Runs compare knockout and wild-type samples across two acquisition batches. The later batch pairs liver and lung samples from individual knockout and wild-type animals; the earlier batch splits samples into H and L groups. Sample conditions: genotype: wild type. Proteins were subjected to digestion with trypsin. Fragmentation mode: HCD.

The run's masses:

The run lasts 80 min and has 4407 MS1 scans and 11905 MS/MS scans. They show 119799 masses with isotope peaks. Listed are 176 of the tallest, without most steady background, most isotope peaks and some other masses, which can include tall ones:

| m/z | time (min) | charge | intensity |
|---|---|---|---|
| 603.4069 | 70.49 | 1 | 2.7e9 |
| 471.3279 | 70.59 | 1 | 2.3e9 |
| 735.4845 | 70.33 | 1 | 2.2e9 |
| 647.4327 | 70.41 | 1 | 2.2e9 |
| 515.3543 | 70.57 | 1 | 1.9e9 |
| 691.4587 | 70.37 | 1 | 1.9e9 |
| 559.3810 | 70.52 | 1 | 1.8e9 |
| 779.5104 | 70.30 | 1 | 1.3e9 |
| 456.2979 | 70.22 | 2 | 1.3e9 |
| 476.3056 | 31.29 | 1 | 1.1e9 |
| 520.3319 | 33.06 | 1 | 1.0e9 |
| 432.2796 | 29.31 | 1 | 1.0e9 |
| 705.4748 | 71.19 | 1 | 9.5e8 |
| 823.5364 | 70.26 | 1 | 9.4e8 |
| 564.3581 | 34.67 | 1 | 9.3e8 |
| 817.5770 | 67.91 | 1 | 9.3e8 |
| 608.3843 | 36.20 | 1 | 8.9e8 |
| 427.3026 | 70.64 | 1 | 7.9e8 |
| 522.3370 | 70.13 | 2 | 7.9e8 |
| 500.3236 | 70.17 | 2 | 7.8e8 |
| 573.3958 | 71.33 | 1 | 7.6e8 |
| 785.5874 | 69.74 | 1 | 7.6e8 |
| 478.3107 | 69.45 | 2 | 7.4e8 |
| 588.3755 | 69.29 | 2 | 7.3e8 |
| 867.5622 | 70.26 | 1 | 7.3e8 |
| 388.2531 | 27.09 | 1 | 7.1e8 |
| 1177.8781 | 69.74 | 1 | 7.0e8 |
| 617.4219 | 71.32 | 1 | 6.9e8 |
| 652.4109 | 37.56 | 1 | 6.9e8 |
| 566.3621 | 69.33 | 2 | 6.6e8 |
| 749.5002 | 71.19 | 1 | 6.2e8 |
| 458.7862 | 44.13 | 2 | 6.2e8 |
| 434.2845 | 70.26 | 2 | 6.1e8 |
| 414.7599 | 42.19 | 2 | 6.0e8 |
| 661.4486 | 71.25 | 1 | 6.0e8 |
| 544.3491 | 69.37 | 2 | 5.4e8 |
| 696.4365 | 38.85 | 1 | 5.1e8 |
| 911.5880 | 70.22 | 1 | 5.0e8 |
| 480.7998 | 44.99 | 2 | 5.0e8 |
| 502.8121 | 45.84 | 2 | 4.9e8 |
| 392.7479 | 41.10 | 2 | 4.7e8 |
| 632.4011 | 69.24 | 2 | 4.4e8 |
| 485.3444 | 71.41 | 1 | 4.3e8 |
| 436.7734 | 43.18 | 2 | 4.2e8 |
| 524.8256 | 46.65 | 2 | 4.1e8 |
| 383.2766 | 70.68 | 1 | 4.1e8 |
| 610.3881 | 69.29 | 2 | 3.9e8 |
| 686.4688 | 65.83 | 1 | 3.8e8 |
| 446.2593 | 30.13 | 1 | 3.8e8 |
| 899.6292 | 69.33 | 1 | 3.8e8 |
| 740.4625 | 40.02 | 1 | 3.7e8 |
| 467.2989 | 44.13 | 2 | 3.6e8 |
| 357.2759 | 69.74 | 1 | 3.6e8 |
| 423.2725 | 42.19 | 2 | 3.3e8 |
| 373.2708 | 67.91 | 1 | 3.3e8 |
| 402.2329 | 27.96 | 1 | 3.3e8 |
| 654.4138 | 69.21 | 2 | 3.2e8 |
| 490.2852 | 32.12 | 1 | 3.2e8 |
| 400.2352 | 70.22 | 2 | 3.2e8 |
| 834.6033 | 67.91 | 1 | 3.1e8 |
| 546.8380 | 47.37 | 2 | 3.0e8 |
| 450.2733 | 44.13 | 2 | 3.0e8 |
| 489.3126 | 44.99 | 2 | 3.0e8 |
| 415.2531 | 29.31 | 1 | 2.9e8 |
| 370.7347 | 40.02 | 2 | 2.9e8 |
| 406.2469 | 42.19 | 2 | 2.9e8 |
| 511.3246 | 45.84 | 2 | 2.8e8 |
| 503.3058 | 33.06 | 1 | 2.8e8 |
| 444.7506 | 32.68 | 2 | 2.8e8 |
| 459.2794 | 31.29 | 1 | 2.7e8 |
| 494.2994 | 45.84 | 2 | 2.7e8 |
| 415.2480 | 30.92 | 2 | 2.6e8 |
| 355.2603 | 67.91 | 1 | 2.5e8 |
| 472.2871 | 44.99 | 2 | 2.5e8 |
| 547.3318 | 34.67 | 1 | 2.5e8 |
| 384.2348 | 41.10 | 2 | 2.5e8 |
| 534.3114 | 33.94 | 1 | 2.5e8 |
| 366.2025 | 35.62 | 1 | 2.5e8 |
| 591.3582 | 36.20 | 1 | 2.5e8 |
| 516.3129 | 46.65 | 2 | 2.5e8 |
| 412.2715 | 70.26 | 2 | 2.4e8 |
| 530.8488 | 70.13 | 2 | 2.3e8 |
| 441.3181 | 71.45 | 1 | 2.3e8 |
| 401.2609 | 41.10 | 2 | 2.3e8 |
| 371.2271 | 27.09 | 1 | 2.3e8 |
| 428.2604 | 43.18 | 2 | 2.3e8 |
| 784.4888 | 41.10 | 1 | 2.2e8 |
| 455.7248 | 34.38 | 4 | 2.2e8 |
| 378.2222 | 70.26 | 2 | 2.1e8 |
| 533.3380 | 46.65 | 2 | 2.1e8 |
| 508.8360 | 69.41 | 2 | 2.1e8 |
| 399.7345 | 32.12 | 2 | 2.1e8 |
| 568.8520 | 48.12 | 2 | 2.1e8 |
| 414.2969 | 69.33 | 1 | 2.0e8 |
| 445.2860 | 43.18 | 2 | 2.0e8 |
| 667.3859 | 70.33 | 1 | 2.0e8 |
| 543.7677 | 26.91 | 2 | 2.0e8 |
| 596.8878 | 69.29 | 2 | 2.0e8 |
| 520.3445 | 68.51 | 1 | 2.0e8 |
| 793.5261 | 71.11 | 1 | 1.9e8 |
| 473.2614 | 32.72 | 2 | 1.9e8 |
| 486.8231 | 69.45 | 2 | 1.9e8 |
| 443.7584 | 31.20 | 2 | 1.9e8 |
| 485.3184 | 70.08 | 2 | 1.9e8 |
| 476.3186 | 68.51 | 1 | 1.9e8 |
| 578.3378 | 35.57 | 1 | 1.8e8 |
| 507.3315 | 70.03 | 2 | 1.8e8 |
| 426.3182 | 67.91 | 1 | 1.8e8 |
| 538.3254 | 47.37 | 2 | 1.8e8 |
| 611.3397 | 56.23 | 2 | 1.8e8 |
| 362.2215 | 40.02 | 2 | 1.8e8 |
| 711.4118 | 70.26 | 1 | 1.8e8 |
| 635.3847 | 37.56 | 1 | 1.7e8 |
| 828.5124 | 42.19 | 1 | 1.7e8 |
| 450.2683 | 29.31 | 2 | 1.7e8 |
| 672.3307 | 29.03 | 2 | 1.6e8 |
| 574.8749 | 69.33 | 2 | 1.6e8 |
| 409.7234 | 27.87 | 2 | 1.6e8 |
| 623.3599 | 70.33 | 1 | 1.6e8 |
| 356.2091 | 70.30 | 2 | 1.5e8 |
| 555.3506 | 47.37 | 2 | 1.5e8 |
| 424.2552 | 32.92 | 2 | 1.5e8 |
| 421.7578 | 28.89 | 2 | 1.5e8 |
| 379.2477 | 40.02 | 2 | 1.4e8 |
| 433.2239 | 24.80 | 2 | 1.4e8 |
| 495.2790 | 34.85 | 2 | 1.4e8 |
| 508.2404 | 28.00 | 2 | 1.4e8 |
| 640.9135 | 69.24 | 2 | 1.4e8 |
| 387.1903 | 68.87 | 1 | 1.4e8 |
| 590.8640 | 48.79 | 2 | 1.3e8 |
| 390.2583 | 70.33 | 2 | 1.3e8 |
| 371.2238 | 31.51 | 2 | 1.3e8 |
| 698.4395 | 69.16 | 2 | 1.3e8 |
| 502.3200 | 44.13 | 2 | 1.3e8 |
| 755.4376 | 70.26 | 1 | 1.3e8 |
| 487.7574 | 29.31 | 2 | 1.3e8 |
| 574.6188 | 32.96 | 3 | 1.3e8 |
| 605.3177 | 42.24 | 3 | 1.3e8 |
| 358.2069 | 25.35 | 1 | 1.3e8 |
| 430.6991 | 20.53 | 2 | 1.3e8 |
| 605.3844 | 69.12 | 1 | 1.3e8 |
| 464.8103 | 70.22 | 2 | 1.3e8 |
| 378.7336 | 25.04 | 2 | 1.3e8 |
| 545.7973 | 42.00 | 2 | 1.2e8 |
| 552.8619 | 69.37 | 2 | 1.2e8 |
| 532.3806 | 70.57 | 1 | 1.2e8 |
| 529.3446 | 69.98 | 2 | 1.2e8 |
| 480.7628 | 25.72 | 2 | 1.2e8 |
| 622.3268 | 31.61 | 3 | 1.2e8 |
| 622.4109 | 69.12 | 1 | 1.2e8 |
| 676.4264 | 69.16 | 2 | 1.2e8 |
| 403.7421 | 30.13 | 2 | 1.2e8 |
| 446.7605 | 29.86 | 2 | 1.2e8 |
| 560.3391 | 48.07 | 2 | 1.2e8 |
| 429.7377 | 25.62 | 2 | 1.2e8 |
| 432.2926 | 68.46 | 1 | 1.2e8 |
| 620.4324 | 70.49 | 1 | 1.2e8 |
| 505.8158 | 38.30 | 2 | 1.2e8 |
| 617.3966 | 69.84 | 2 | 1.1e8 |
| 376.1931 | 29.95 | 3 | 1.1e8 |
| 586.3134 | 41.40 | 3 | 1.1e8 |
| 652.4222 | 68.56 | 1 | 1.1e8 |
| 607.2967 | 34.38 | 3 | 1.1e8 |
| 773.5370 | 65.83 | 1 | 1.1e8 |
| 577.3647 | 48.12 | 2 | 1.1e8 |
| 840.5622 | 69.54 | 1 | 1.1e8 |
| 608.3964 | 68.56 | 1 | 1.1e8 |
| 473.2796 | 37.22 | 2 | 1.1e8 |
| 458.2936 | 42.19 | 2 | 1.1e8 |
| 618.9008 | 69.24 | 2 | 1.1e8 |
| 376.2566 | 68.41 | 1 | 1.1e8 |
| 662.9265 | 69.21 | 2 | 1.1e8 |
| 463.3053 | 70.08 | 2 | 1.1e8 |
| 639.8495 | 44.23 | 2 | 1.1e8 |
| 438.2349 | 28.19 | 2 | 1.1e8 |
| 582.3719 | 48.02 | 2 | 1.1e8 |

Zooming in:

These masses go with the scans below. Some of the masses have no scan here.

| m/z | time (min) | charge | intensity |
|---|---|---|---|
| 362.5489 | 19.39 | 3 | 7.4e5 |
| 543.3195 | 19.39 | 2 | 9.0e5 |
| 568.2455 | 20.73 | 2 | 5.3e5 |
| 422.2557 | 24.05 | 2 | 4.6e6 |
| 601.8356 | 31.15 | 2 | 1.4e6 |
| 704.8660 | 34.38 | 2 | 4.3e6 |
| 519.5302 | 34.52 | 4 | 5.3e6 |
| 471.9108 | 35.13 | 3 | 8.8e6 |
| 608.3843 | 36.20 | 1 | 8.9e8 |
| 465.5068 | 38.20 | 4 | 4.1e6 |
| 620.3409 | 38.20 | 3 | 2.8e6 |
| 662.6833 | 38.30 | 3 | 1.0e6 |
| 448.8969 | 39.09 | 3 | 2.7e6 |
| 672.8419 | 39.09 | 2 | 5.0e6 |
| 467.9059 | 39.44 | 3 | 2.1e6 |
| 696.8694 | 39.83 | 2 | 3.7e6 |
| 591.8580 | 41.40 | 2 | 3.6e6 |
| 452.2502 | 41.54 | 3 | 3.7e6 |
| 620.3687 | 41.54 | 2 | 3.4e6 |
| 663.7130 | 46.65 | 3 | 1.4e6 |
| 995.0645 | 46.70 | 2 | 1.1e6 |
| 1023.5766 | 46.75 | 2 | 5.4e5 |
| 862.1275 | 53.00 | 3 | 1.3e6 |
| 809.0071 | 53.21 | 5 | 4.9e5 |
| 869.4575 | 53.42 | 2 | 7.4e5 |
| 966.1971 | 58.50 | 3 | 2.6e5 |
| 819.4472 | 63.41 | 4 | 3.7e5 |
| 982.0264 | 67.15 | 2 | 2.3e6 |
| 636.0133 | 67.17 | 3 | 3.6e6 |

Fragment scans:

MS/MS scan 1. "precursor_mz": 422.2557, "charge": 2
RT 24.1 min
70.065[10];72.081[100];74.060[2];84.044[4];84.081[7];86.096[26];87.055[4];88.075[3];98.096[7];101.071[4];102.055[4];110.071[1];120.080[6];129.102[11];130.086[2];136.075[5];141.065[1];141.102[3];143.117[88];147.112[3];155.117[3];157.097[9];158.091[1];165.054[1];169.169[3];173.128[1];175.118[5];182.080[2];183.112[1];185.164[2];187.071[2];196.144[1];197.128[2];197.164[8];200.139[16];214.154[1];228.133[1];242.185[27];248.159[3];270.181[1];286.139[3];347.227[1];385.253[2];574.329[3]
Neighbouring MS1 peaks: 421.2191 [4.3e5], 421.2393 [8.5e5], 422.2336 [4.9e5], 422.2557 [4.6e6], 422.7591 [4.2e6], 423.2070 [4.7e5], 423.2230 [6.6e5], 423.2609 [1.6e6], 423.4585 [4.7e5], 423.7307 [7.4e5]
Peptide: unidentified

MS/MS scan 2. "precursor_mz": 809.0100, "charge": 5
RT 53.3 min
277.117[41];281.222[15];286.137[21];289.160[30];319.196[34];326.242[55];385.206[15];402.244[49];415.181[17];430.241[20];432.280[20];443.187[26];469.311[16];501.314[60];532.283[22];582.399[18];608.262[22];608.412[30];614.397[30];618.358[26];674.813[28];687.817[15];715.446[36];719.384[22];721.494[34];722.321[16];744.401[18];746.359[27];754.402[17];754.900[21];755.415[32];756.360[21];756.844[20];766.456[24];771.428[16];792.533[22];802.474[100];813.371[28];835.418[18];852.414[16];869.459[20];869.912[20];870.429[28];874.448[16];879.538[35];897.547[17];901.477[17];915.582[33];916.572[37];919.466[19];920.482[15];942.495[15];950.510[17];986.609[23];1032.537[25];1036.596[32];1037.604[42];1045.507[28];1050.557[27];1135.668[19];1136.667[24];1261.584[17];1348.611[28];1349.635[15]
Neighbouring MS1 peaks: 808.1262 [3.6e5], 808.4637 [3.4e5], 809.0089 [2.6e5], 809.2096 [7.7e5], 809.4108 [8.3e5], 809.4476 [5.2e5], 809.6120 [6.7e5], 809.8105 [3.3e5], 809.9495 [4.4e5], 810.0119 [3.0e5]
Peptide: (cam)-DELGLNKYMESDGIKVAGLLVLNYSNDYNHWLATK
P(correct): 30%
Marked peaks: y3 +ATK = 319.196, y4 +L = 432.280, y5 +W = 618.358, y6 +H = 755.415, y7 +N = 869.459, y8 +Y = 1032.537, y10 +ND = 1261.584, y11 +S = 1348.611, y11++ = 674.813, y13++ +NY = 813.371, y14++ +L = 869.912, b3 +(cam)-DEL = 415.181

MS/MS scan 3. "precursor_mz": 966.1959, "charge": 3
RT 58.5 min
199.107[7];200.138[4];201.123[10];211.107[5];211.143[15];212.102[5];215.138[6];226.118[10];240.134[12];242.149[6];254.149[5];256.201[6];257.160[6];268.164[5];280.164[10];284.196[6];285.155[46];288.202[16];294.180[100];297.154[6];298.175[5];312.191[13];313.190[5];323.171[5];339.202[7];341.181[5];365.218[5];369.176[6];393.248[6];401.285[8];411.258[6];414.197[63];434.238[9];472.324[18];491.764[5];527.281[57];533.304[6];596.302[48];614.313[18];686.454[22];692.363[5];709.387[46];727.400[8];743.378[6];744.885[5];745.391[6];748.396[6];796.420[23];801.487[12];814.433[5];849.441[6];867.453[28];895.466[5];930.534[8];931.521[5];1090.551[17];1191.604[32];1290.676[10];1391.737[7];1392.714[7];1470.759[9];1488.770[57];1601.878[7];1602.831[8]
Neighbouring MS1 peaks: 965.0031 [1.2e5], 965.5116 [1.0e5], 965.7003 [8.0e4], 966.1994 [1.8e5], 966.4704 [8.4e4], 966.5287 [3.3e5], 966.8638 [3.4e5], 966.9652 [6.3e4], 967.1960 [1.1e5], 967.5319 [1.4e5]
Peptide: (cam)-VQELSLSAPLTVLPTVTC(cam)EDTIAILR
P(correct): 75%
Marked peaks: y2 +LR = 288.202, y3 +I = 401.285, y4 +A = 472.324, y6 +TI = 686.454, y7 +D = 801.487, y8 +E = 930.534, y9 +C(cam) = 1090.551, y10 +T = 1191.604, y10++ = 596.302, y11 +V = 1290.676, y12 +T = 1391.737, y13 +P = 1488.770, y13++ = 744.885, y14 +L = 1601.878, b2 +(cam)-VQ = 285.155, b3 +E = 414.197, b4 +L = 527.281, b5 +S = 614.313, b6 +L = 727.400, b7 +S = 814.433, y13-H2O = 1470.759, b6-H2O = 709.387, b7-H2O = 796.420, b8-H2O = 867.453, a2 = 257.160, int PT = 199.107, int LS = 201.123, int PL = 211.143, int LT = 215.138, int PTV-H2O = 280.164, int PLT-H2O = 294.180, int PTV = 298.175, int PLT = 312.191, int PLTV = 411.258, y13++ isotope = 745.391

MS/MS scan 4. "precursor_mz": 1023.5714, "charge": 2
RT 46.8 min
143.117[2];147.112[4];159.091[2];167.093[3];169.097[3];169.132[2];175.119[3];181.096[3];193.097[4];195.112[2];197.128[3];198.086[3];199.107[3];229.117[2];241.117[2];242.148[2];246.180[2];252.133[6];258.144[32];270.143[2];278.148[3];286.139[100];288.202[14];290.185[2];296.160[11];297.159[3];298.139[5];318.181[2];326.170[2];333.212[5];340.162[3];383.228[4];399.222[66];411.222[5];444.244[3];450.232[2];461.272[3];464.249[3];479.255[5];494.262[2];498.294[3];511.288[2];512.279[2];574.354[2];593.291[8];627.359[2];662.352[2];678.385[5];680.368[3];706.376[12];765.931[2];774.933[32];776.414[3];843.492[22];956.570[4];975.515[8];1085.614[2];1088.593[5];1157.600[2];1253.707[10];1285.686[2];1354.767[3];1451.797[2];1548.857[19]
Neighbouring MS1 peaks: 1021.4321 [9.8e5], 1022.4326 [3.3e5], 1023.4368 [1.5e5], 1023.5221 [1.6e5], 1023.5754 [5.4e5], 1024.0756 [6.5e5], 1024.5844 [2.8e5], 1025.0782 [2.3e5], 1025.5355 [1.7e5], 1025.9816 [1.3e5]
Peptide: (cam)-VELVPPTPAEIPTAIQSVK
P(correct): 40%
Marked peaks: y1 +K = 147.112, y2 +V = 246.180, y3 +S = 333.212, y4 +Q = 461.272, y5 +I = 574.354, y8 +PTA = 843.492, y9 +I = 956.570, y10 +E = 1085.614, y12 +PA = 1253.707, y12++ = 627.359, y14 +PT = 1451.797, y15 +P = 1548.857, y15++ = 774.933, b2 +(cam)-VE = 286.139, b3 +L = 399.222, b4 +V = 498.294, y4-NH3 = 444.244, y15-H2O++ = 765.931, a2 = 258.144, int PA = 169.097, int VP-CO = 169.132, int PT-H2O = 181.096, int PP = 195.112, int VP = 197.128, int PT = 199.107, int IQ = 242.148, int TPA-H2O = 252.133, int TPA = 270.143, int PPT-H2O = 278.148, int PPT = 296.160, int PAE = 298.139, int IPTA = 383.228, int PAEI = 411.222, int PPTPA = 464.249, int PTAIQ = 511.288, int PPTPAE = 593.291

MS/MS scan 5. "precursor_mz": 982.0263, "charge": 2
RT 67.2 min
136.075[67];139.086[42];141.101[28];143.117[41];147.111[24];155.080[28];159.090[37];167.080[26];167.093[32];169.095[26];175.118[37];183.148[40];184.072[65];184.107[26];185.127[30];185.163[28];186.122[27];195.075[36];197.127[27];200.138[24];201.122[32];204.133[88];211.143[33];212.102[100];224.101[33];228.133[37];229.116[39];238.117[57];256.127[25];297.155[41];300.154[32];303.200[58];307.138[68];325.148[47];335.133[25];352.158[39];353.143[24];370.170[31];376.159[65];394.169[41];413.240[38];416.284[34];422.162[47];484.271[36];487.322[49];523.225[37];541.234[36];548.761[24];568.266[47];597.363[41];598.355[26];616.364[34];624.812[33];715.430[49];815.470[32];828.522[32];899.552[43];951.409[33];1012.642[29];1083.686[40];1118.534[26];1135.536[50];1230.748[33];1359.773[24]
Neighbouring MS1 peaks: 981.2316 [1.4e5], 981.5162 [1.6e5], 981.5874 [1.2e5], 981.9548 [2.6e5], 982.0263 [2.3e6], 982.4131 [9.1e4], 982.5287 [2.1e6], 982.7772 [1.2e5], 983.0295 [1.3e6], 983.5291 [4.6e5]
Peptide: (cam)-GPGTSFEFALAIVEALVGK
P(correct): 55%
Marked peaks: y1 +K = 147.111, y2 +G = 204.133, y3 +V = 303.200, y4 +L = 416.284, y5 +A = 487.322, y6 +E = 616.364, y7 +V = 715.430, y8 +I = 828.522, y9 +A = 899.552, y10 +L = 1012.642, y12 +FA = 1230.748, y13 +E = 1359.773, b2 +(cam)-GP = 212.102, b4 +GT = 370.170, b9 = 951.409, b11 +LA = 1135.536, y2-H2O = 186.122, y6-H2O = 598.355, b4-H2O = 352.158, a2 = 184.107, int PGT-H2O = 238.117, int PGT = 256.127, int VEA = 300.154, int AIVE = 413.240

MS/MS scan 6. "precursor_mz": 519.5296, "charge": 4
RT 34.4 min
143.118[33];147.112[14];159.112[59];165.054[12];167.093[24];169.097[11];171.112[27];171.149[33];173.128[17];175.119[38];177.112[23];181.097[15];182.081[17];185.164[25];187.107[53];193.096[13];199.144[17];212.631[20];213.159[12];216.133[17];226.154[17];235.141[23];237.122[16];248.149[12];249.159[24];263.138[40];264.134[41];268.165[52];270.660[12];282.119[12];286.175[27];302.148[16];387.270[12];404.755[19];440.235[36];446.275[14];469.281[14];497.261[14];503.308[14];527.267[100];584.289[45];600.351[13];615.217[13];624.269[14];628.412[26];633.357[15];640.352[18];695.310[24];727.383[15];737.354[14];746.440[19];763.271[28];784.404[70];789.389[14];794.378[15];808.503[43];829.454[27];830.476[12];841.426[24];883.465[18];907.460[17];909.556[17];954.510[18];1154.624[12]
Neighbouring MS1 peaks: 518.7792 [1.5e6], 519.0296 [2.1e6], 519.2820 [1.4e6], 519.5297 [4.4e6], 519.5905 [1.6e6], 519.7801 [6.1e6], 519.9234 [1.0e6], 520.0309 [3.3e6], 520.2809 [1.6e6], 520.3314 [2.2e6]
Peptide: VSVVLGGDH(cam)SLAVGSISGHAR
P(correct): 65%
Could also be: VSVVLGGD(cam)HSLAVGSISGHAR (5%)
The fragments leave the site open.
Marked peaks under the best match: y1 +R = 175.119, y4 +GHA = 440.235, y5 +S = 527.267, y5++ = 264.134, y6 +I = 640.352, y7 +S = 727.383, y8 +G = 784.404, y9 +V = 883.465, y10 +A = 954.510, y12 +SL = 1154.624, y16++ = 789.389, b2 +VS = 187.107, b3 +V = 286.175, b2-H2O = 169.097, b3-H2O = 268.165, a2 = 159.112, int SGH = 282.119

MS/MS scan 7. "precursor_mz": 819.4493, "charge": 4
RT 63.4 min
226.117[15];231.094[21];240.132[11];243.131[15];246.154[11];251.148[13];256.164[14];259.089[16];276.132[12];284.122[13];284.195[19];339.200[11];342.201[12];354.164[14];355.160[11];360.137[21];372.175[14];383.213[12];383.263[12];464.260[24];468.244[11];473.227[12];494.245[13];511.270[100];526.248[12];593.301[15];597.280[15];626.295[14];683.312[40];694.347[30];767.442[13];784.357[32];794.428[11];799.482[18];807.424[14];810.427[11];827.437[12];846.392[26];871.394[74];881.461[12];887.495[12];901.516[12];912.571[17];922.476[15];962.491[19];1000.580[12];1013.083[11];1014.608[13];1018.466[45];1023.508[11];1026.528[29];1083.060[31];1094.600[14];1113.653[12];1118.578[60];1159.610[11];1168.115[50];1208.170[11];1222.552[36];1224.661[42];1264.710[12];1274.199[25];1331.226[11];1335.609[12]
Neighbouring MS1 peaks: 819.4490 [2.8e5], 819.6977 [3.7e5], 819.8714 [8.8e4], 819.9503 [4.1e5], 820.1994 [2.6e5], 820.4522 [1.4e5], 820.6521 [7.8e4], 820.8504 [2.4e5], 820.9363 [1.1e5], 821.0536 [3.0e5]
Peptide: LAATEEIVIVAIQYRLGVLGFFSTGDQHAR
P(correct): 90%
Marked peaks: y2 +AR = 246.154, y3 +H = 383.213, y4 +Q = 511.270, y5 +D = 626.295, y6 +G = 683.312, y7 +T = 784.357, y8 +S = 871.394, y9 +F = 1018.466, y11 +GF = 1222.552, y17++ = 962.491, y18++ +Q = 1026.528, y19++ +I = 1083.060, y20++ +A = 1118.578, y21++ +V = 1168.115, y22++ +I = 1224.661, y23++ +V = 1274.199, y24+++ +I = 887.495, b3 +LAA = 256.164, b8 = 827.437, y4-NH3 = 494.245, y21-NH3++ = 1159.610, b4-H2O = 339.200, b5-H2O = 468.244, b6-H2O = 597.280, int TE = 231.094, int EI = 243.131, int EE = 259.089, int IVA = 284.195, int EIV = 342.201, int EEI-H2O = 354.164, int TEE = 360.137, int EEI = 372.175, int VIVA = 383.263

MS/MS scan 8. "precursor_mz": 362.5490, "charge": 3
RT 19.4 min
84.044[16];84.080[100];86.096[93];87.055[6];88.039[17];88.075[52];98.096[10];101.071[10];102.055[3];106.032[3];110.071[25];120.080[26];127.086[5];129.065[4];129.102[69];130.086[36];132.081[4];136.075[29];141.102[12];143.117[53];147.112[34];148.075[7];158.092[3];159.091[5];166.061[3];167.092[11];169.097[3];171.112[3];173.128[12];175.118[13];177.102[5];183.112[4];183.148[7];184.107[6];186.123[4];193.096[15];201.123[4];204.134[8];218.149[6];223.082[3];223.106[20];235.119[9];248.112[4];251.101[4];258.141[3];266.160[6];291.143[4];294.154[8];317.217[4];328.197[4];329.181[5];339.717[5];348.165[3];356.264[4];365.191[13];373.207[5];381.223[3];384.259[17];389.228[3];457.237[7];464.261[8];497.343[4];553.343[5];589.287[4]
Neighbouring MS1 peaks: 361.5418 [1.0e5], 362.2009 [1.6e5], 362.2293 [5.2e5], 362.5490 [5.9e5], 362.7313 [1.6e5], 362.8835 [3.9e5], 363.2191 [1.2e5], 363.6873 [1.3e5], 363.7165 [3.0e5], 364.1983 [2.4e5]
Peptide: KVVGLDQQAK
P(correct): 90%
Marked peaks: y1 +K = 147.112, y2 +A = 218.149, y5 +DQQ = 589.287, b4 = 384.259, b5 +L = 497.343, y1-H2O = 129.102, y1-NH3 = 130.086, y2-NH3 = 201.123, y3-H2O = 328.197, y3-NH3 = 329.181, y4-NH3 = 457.237, a4 = 356.264, imm. Q-NH3 = 84.044, imm. K-NH3 = 84.080, imm. L/I = 86.096, imm. D = 88.039, imm. Q = 101.071

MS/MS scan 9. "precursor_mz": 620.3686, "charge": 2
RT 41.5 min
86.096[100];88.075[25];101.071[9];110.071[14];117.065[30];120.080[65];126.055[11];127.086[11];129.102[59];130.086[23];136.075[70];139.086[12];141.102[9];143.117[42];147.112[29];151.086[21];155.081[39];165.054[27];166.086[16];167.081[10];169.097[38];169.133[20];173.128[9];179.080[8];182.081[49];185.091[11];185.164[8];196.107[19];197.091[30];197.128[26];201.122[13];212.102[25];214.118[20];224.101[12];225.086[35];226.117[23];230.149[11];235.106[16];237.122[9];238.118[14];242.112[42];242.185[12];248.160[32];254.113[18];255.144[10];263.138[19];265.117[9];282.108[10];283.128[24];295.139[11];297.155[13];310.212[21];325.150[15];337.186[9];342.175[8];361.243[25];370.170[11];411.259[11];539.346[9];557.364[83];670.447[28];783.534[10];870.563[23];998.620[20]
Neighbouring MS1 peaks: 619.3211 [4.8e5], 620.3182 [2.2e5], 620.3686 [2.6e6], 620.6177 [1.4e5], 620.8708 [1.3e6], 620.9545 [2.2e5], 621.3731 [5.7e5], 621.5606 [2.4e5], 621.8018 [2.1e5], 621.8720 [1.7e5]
Peptide: (cam)-SPGASLLPVLTK
P(correct): 35%
Marked peaks: y1 +K = 147.112, y2 +T = 248.160, y3 +L = 361.243, y5 +PV = 557.364, y6 +L = 670.447, y7 +L = 783.534, y8 +S = 870.563, y10 +GA = 998.620, b2 +(cam)-SP = 242.112, b4 +GA = 370.170, y1-H2O = 129.102, y1-NH3 = 130.086, y2-H2O = 230.149, b2-H2O = 224.101, a1 = 117.065, a2 = 214.118, a4 = 342.175, int PGA = 226.117, int LPV = 310.212, int SLLP = 411.259, imm. L/I = 86.096

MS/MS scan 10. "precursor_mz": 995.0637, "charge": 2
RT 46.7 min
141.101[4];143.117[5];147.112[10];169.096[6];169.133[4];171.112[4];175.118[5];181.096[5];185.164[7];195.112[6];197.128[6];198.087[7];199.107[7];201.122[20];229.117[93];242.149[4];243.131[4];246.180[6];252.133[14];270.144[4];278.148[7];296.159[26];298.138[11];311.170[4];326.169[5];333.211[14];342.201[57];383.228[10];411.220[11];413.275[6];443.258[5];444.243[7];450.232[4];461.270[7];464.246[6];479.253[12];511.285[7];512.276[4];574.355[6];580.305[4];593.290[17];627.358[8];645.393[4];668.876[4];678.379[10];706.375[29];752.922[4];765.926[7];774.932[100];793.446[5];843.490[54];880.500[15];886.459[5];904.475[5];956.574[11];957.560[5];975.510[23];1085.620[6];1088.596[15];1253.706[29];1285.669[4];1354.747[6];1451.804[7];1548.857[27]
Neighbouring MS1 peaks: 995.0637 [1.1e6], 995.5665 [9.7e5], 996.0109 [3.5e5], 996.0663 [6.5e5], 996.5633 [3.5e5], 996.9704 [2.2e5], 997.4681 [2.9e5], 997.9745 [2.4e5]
Peptide: VELVPPTPAEIPTAIQSVK
P(correct): 99%
Marked peaks: y1 +K = 147.112, y2 +V = 246.180, y3 +S = 333.211, y4 +Q = 461.270, y5 +I = 574.355, y6 +A = 645.393, y8 +PT = 843.490, y9 +I = 956.574, y10 +E = 1085.620, y12 +PA = 1253.706, y12++ = 627.358, y13 +T = 1354.747, y14 +P = 1451.804, y15 +P = 1548.857, y15++ = 774.932, b2 +VE = 229.117, b3 +L = 342.201, y4-H2O = 443.258, y4-NH3 = 444.243, y13-H2O++ = 668.876, y15-H2O++ = 765.926, a2 = 201.122, int PA-CO = 141.101, int PA = 169.096, int VP-CO = 169.133, int PT-CO = 171.112, int PT-H2O = 181.096, int PP = 195.112, int VP = 197.128, int PT = 199.107, int IQ = 242.149, int EL = 243.131, int TPA-H2O = 252.133, int TPA = 270.144, int PPT-H2O = 278.148, int PPT = 296.159, int PAE = 298.138, int IPTA = 383.228, int PAEI = 411.220, int PPTPA = 464.246, int PTAIQ = 511.285, int PPTPAE = 593.290

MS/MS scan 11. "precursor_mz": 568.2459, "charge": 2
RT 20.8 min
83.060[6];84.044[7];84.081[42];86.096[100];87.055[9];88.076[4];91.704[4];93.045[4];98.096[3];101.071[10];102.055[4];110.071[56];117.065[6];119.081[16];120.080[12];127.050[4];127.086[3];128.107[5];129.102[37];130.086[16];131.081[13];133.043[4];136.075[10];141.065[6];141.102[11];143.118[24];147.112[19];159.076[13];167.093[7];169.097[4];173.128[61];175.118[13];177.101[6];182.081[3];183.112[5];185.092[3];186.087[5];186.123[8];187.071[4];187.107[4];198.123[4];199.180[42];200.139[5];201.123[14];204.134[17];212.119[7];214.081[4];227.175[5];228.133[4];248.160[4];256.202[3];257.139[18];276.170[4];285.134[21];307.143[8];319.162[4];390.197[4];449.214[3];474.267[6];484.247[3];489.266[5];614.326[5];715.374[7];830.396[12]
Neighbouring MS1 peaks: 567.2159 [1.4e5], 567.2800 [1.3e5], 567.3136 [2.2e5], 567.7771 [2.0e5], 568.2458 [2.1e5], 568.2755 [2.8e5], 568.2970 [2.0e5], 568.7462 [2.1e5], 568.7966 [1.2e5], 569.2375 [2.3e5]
Peptide: HFSC(cam)DVADGK
P(correct): 90%
Marked peaks: y1 +K = 147.112, y2 +G = 204.134, y3 +D = 319.162, y4 +A = 390.197, y5 +V = 489.266, b2 +HF = 285.134, y1-H2O = 129.102, y1-NH3 = 130.086, y2-H2O = 186.123, y2-NH3 = 187.107, a2 = 257.139, imm. K-NH3 = 84.081, imm. H = 110.071, imm. F = 120.080, imm. C(cam) = 133.043

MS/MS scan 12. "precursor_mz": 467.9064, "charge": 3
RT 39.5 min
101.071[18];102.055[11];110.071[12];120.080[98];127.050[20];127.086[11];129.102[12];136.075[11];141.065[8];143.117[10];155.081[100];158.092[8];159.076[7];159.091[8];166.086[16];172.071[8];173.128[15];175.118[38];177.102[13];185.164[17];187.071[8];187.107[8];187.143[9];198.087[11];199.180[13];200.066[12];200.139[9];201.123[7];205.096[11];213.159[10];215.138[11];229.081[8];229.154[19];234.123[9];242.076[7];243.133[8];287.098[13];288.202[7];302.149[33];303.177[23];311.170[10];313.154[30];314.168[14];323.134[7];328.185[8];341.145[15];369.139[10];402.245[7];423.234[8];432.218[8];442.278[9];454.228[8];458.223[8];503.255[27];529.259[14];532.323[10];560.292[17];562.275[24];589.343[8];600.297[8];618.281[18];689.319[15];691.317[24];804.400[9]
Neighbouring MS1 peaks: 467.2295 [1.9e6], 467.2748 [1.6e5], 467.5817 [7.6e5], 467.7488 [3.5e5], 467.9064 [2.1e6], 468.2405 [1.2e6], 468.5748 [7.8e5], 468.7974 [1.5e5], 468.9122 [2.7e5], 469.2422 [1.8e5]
Peptide: (cam)-ASLEAAIADAEQR
P(correct): 35%
Marked peaks: y1 +R = 175.118, y2 +Q = 303.177, y3 +E = 432.218, y4 +A = 503.255, y5 +D = 618.281, y6 +A = 689.319, b4 = 458.223, b5 +A = 529.259, b6 +A = 600.297, y1-NH3 = 158.092, b2-H2O = 198.087, b3-H2O = 311.170, a1 = 101.071, int LEA = 314.168, imm. E = 102.055

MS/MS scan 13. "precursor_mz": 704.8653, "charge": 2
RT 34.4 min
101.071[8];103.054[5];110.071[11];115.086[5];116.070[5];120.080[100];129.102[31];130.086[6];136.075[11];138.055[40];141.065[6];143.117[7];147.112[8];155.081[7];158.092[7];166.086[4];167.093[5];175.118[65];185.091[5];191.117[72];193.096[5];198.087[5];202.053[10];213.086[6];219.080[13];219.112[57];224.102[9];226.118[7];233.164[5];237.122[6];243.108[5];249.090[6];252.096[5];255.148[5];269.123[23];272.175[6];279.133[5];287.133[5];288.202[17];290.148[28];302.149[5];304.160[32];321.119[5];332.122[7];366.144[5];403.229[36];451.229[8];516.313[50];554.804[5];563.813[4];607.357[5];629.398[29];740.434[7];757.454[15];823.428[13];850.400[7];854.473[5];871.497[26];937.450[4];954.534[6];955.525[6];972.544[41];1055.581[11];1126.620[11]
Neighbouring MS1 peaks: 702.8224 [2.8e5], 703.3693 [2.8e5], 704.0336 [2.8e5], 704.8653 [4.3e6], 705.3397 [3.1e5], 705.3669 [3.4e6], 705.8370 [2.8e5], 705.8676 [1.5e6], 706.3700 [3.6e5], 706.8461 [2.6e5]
Peptide: AFAM(ox)TNQILVER
P(correct): 99%
Marked peaks: y1 +R = 175.118, y2 +E = 304.160, y3 +V = 403.229, y4 +L = 516.313, y5 +I = 629.398, y6 +Q = 757.454, y7 +N = 871.497, y8 +T = 972.544, b2 +AF = 219.112, b3 +A = 290.148, y1-NH3 = 158.092, y2-NH3 = 287.133, y6-NH3 = 740.434, y7-NH3 = 854.473, y8-H2O = 954.534, y8-NH3 = 955.525, y9-CH4SO = 1055.581, y10-CH4SO = 1126.620, a2 = 191.117, int AM(ox) = 219.080, int NQ = 243.108, int M(ox)T = 249.090, imm. Q = 101.071, imm. F = 120.080

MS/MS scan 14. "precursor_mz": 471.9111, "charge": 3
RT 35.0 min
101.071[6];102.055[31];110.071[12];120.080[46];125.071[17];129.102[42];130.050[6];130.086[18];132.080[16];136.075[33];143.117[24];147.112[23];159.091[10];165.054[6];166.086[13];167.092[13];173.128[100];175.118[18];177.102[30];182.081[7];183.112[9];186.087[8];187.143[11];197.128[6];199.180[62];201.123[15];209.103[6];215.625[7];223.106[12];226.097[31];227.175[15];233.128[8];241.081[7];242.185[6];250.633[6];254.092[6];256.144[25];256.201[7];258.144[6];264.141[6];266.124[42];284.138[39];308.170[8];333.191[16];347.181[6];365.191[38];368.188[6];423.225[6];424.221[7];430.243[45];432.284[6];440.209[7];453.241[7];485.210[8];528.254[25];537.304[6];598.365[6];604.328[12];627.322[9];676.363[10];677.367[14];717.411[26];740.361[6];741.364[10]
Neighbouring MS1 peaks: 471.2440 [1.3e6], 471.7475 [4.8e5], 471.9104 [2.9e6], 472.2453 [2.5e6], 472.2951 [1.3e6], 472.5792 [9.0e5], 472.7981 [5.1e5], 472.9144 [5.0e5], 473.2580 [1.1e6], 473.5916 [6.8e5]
Peptide: (cam)-AHVYVEEVPWK
P(correct): 40%
Could also be: AH(cam)VYVEEVPWK (30%)
The fragments leave the site open.
Marked peaks under the best match: y1 +K = 147.112, y2 +W = 333.191, y3 +P = 430.243, y3++ = 215.625, b2 +(cam)-AH = 266.124, b3 +V = 365.191, b4 +Y = 528.254, b5 +V = 627.322, y1-H2O = 129.102, y1-NH3 = 130.086, b3-H2O = 347.181, a1 = 101.071, imm. E = 102.055, imm. H = 110.071, imm. Y = 136.075, imm. W = 159.091

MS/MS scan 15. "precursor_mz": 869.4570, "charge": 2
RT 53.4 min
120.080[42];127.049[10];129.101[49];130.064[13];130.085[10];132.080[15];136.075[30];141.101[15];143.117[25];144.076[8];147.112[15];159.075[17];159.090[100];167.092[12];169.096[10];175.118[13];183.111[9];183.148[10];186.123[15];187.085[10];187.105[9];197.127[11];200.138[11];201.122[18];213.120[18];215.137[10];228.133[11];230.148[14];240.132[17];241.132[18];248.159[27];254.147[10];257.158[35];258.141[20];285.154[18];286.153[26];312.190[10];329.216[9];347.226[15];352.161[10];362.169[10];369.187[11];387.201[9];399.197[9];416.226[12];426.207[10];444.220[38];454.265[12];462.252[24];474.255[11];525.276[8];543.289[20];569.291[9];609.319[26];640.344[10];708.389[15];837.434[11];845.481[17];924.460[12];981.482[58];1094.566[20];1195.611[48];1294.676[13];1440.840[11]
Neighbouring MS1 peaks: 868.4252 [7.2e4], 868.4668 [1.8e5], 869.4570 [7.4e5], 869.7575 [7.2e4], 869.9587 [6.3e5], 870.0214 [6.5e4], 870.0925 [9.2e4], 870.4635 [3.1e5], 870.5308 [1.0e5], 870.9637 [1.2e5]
Peptide: TGVWVTLGSEVFDVTK
P(correct): 99%
Marked peaks: y1 +K = 147.112, y2 +T = 248.159, y3 +V = 347.226, y4 +D = 462.252, y5 +F = 609.319, y6 +V = 708.389, y7 +E = 837.434, y8 +S = 924.460, y9 +G = 981.482, y10 +L = 1094.566, y11 +T = 1195.611, y12 +V = 1294.676, b2 +TG = 159.075, b3 +V = 258.141, b4 +W = 444.220, b5 +V = 543.289, y1-H2O = 129.101, y1-NH3 = 130.085, y3-H2O = 329.216, b3-H2O = 240.132, b4-H2O = 426.207, b5-H2O = 525.276, a3 = 230.148, a4 = 416.226, int VT-H2O = 183.111, int TL-H2O = 197.127, int VT = 201.122, int TL = 215.137, int VW = 286.153, int VFD = 362.169, int WVT-H2O = 369.187, int WVT = 387.201, imm. F = 120.080, imm. W = 159.090

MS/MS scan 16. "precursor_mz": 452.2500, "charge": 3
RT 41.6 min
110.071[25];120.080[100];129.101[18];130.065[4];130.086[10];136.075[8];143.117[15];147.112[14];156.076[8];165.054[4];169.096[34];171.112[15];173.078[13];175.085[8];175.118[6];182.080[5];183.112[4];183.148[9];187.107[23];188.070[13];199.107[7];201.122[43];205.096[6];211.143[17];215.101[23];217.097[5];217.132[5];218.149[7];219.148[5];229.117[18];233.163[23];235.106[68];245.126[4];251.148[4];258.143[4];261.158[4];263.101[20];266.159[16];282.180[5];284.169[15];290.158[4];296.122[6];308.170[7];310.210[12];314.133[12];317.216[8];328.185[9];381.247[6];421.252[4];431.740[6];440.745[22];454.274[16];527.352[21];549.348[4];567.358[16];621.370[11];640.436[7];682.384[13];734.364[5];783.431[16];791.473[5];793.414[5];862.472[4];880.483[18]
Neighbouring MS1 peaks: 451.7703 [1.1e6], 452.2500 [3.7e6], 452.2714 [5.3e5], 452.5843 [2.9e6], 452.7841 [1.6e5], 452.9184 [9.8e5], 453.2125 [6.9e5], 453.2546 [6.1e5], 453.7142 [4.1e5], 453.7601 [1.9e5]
Peptide: VDLFPTDIGLHK
P(correct): 99%
Marked peaks: y1 +K = 147.112, y2 +H = 284.169, y4 +GL = 454.274, y5 +I = 567.358, y6 +D = 682.384, y7 +T = 783.431, y8 +P = 880.483, y8++ = 440.745, b2 +VD = 215.101, b3 +L = 328.185, y1-H2O = 129.101, y1-NH3 = 130.086, y2-H2O = 266.159, y8-H2O = 862.472, y8-H2O++ = 431.740, a2 = 187.107, int PTD-H2O = 296.122, int GLH = 308.170, int PTD = 314.133, int IGLH = 421.252, imm. H = 110.071, imm. F = 120.080

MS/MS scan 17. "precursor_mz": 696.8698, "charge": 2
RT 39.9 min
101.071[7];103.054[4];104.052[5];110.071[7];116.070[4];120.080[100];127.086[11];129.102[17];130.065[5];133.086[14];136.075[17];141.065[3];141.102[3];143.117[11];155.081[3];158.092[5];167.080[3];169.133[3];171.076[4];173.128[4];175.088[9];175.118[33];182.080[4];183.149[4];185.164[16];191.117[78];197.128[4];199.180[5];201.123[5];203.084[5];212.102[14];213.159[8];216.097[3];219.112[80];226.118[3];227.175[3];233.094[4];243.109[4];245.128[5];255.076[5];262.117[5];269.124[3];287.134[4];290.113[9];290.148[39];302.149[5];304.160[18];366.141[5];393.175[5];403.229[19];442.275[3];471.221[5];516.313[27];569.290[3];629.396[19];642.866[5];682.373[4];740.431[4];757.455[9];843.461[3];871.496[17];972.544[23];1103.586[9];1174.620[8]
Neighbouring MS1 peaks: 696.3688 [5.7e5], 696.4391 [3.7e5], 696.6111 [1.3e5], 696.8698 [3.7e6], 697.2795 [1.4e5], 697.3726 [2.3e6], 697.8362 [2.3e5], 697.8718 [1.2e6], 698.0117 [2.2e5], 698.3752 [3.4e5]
Against scan 13, this peptide measures about 15.99 Da lighter. Shared peaks include scan 13's y1, y2, y3, y4, y5, y6, y7 and y8.
Peptide: AFAMTNQILVER
P(correct): 99%
Marked peaks: y1 +R = 175.118, y2 +E = 304.160, y3 +V = 403.229, y4 +L = 516.313, y5 +I = 629.396, y6 +Q = 757.455, y7 +N = 871.496, y8 +T = 972.544, y9 +M = 1103.586, y10 +A = 1174.620, b2 +AF = 219.112, b3 +A = 290.148, y1-NH3 = 158.092, y2-NH3 = 287.134, y6-NH3 = 740.431, a2 = 191.117, int AM-CO = 175.088, int LV-CO = 185.164, int IL-CO = 199.180, int AM = 203.084, int LV = 213.159, int TN = 216.097, int IL = 227.175, int MT = 233.094, int NQ = 243.109, imm. Q = 101.071, imm. M = 104.052, imm. F = 120.080

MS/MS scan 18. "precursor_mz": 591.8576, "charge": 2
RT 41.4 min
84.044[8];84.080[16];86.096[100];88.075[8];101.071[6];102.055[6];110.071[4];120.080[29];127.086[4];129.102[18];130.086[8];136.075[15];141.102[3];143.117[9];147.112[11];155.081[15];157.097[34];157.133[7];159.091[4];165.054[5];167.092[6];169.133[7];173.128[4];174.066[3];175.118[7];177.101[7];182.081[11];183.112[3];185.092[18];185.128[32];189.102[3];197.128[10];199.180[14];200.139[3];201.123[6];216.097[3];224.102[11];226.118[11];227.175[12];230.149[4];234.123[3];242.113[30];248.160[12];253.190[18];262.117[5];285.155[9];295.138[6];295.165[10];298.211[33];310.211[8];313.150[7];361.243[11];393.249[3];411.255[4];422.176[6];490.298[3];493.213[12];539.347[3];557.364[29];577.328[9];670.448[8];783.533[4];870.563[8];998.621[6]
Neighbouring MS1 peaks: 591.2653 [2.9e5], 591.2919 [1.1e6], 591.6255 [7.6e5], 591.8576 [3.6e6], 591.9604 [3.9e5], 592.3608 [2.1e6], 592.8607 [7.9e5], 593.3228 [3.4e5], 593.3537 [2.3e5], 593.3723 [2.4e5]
Peptide: SPGASLLPVLTK
P(correct): 99%
Marked peaks: y1 +K = 147.112, y2 +T = 248.160, y3 +L = 361.243, y5 +PV = 557.364, y6 +L = 670.448, y7 +L = 783.533, y8 +S = 870.563, y10 +GA = 998.621, b2 +SP = 185.092, b3 +G = 242.113, b4 +A = 313.150, y1-H2O = 129.102, y1-NH3 = 130.086, y2-H2O = 230.149, b3-H2O = 224.102, b4-H2O = 295.138, a2 = 157.097, a4 = 285.155, int PG-CO = 127.086, int PG = 155.081, int PV-CO = 169.133, int SL-CO = 173.128, int SL-H2O = 183.112, int PV = 197.128, int LL-CO = 199.180, int SL = 201.123, int GAS = 216.097, int PGA = 226.118, int LL = 227.175, int LPV = 310.211, imm. K-NH3 = 84.080, imm. L/I = 86.096

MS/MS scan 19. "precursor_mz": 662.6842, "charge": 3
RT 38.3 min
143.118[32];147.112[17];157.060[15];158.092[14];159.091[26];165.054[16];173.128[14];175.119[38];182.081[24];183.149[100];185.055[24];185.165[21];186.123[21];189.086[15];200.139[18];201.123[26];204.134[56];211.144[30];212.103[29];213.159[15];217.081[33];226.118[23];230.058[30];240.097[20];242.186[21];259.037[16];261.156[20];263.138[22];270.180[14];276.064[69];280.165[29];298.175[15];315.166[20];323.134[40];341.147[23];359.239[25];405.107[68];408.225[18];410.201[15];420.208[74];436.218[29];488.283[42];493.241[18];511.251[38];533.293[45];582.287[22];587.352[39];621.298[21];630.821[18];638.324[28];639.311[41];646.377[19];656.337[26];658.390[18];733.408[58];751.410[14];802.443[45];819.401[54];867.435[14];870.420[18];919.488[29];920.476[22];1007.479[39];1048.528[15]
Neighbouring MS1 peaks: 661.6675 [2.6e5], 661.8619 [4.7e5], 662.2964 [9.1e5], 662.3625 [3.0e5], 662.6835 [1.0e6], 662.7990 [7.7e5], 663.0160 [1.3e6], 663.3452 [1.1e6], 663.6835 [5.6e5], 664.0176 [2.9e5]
Peptide: not identified

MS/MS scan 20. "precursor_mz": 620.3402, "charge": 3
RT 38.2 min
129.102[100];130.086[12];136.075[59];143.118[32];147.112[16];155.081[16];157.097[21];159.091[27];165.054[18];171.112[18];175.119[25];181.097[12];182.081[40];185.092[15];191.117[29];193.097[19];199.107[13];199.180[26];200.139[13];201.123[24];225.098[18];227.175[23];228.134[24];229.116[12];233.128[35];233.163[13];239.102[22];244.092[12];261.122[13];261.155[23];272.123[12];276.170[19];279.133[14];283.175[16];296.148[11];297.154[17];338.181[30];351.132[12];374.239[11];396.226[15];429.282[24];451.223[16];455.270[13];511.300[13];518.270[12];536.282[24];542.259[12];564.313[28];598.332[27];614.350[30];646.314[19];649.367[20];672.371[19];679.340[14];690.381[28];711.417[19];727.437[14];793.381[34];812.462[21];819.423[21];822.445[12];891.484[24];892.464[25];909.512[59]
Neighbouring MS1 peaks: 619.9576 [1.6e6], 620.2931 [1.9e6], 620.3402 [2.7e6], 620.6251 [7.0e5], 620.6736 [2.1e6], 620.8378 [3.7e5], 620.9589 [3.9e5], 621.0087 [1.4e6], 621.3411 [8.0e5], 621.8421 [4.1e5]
Peptide: FKVDLSPYPTISHINK
P(correct): 99%
Marked peaks: y1 +K = 147.112, y2 +N = 261.155, y3 +I = 374.239, y4 +H = 511.300, y5 +S = 598.332, y6 +I = 711.417, y7 +T = 812.462, y8 +P = 909.512, b2 +FK = 276.170, b6 = 690.381, y1-H2O = 129.102, y1-NH3 = 130.086, b6-H2O = 672.371, int ISH = 338.181, int PTISH = 536.282, int PTISHI = 649.367, imm. Y = 136.075

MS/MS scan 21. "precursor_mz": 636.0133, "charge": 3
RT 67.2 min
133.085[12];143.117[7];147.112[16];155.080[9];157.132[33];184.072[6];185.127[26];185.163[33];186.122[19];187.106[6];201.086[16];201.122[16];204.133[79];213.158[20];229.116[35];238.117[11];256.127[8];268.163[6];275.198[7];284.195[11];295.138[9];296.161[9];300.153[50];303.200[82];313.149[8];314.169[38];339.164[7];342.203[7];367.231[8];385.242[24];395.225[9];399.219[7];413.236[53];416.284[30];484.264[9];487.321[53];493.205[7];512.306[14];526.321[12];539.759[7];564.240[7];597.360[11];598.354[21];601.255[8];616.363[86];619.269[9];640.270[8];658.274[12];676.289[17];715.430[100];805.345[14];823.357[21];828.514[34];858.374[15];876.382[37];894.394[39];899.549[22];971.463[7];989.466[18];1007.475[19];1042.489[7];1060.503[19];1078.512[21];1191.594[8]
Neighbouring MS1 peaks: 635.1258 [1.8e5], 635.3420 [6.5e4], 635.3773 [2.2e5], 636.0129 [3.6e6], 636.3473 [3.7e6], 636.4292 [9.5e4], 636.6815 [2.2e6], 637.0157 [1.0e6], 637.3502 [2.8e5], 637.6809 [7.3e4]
Peptide: GPGTSFEFALAIVEALVGK
P(correct): 99%
Marked peaks: y1 +K = 147.112, y2 +G = 204.133, y3 +V = 303.200, y4 +L = 416.284, y5 +A = 487.321, y6 +E = 616.363, y7 +V = 715.430, y8 +I = 828.514, y9 +A = 899.549, b2 +GP = 155.080, b4 +GT = 313.149, b7 +SFE = 676.289, b8 +F = 823.357, b9 +A = 894.394, b10 +L = 1007.475, b11 +A = 1078.512, b12 +I = 1191.594, y2-H2O = 186.122, y2-NH3 = 187.106, y6-H2O = 598.354, b4-H2O = 295.138, b7-H2O = 658.274, b8-H2O = 805.345, b9-H2O = 876.382, b10-H2O = 989.466, b11-H2O = 1060.503, int AL-CO = 157.132, int AL = 185.127, int IV-CO = 185.163, int EA = 201.086, int VE-CO = 201.122, int IV = 213.158, int VE = 229.116, int PGT-H2O = 238.117, int PGT = 256.127, int AIV = 284.195, int EAL-H2O = 296.161, int VEA = 300.153, int EAL = 314.169, int IVE = 342.203, int AIVE = 413.236, int PGTSFE = 619.269

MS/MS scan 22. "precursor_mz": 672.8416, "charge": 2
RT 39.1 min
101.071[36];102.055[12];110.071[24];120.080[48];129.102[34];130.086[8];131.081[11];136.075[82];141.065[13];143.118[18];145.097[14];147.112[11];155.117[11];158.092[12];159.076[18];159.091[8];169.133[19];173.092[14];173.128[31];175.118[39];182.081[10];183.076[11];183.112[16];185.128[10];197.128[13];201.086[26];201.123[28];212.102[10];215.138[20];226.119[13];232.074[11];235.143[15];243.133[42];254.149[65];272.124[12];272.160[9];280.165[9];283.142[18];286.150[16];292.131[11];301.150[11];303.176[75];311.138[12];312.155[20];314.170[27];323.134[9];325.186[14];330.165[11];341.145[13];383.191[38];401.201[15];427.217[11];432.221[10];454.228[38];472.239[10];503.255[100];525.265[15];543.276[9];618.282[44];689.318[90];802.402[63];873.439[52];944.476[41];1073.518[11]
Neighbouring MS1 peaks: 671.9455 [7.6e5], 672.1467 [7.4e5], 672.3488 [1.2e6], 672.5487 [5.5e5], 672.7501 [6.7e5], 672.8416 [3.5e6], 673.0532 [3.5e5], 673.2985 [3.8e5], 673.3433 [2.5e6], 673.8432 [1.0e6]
Peptide: ASLEAAIADAEQR
P(correct): 99%
Marked peaks: y1 +R = 175.118, y2 +Q = 303.176, y3 +E = 432.221, y4 +A = 503.255, y5 +D = 618.282, y6 +A = 689.318, y7 +I = 802.402, y8 +A = 873.439, y9 +A = 944.476, y10 +E = 1073.518, b2 +AS = 159.076, b3 +L = 272.160, b4 +E = 401.201, b5 +A = 472.239, b6 +A = 543.276, y1-NH3 = 158.092, y2-NH3 = 286.150, b2-H2O = 141.065, b3-H2O = 254.149, b4-H2O = 383.191, b5-H2O = 454.228, b6-H2O = 525.265, a2 = 131.081, int EA-CO = 173.092, int SL-CO = 173.128, int EA-H2O = 183.076, int SL-H2O = 183.112, int AI = 185.128, int EA = 201.086, int SL = 201.123, int LE-CO = 215.138, int LE = 243.133, int EAA = 272.124, int SLE-H2O = 312.155, int LEA = 314.170, int SLE = 330.165, imm. Q = 101.071, imm. E = 102.055

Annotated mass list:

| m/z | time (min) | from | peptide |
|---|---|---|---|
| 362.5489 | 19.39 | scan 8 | KVVGLDQQAK |
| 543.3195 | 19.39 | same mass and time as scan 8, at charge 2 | KVVGLDQQAK |
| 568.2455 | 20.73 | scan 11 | HFSC(cam)DVADGK |
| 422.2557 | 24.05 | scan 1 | not assigned |
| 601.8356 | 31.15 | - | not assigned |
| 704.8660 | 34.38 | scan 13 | AFAM(ox)TNQILVER |
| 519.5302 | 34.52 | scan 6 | VSVVLGGDH(cam)SLAVGSISGHAR (uncertain) |
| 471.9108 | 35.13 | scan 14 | (cam)-AHVYVEEVPWK (only a guess) |
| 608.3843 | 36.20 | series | likely an ethoxylated polymer, in a series with steps of C2H4O |
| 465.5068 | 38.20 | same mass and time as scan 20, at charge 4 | FKVDLSPYPTISHINK |
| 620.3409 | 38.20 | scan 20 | FKVDLSPYPTISHINK |
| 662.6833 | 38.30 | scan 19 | not assigned |
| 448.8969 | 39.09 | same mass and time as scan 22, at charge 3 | ASLEAAIADAEQR |
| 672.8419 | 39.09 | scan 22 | ASLEAAIADAEQR |
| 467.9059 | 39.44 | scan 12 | (cam)-ASLEAAIADAEQR (only a guess) |
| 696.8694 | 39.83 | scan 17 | AFAMTNQILVER |
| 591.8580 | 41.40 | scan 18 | SPGASLLPVLTK |
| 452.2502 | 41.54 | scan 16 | VDLFPTDIGLHK |
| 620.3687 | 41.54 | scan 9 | (cam)-SPGASLLPVLTK (only a guess) |
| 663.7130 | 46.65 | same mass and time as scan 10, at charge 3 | VELVPPTPAEIPTAIQSVK |
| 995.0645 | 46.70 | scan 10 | VELVPPTPAEIPTAIQSVK |
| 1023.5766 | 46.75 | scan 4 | (cam)-VELVPPTPAEIPTAIQSVK (only a guess) |
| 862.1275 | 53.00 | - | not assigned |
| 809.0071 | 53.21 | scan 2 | (cam)-DELGLNKYMESDGIKVAGLLVLNYSNDYNHWLATK (only a guess) |
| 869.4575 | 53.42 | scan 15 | TGVWVTLGSEVFDVTK |
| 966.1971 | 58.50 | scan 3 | (cam)-VQELSLSAPLTVLPTVTC(cam)EDTIAILR (uncertain) |
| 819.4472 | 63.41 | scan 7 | LAATEEIVIVAIQYRLGVLGFFSTGDQHAR |
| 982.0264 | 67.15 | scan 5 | (cam)-GPGTSFEFALAIVEALVGK (uncertain) |
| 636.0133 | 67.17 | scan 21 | GPGTSFEFALAIVEALVGK |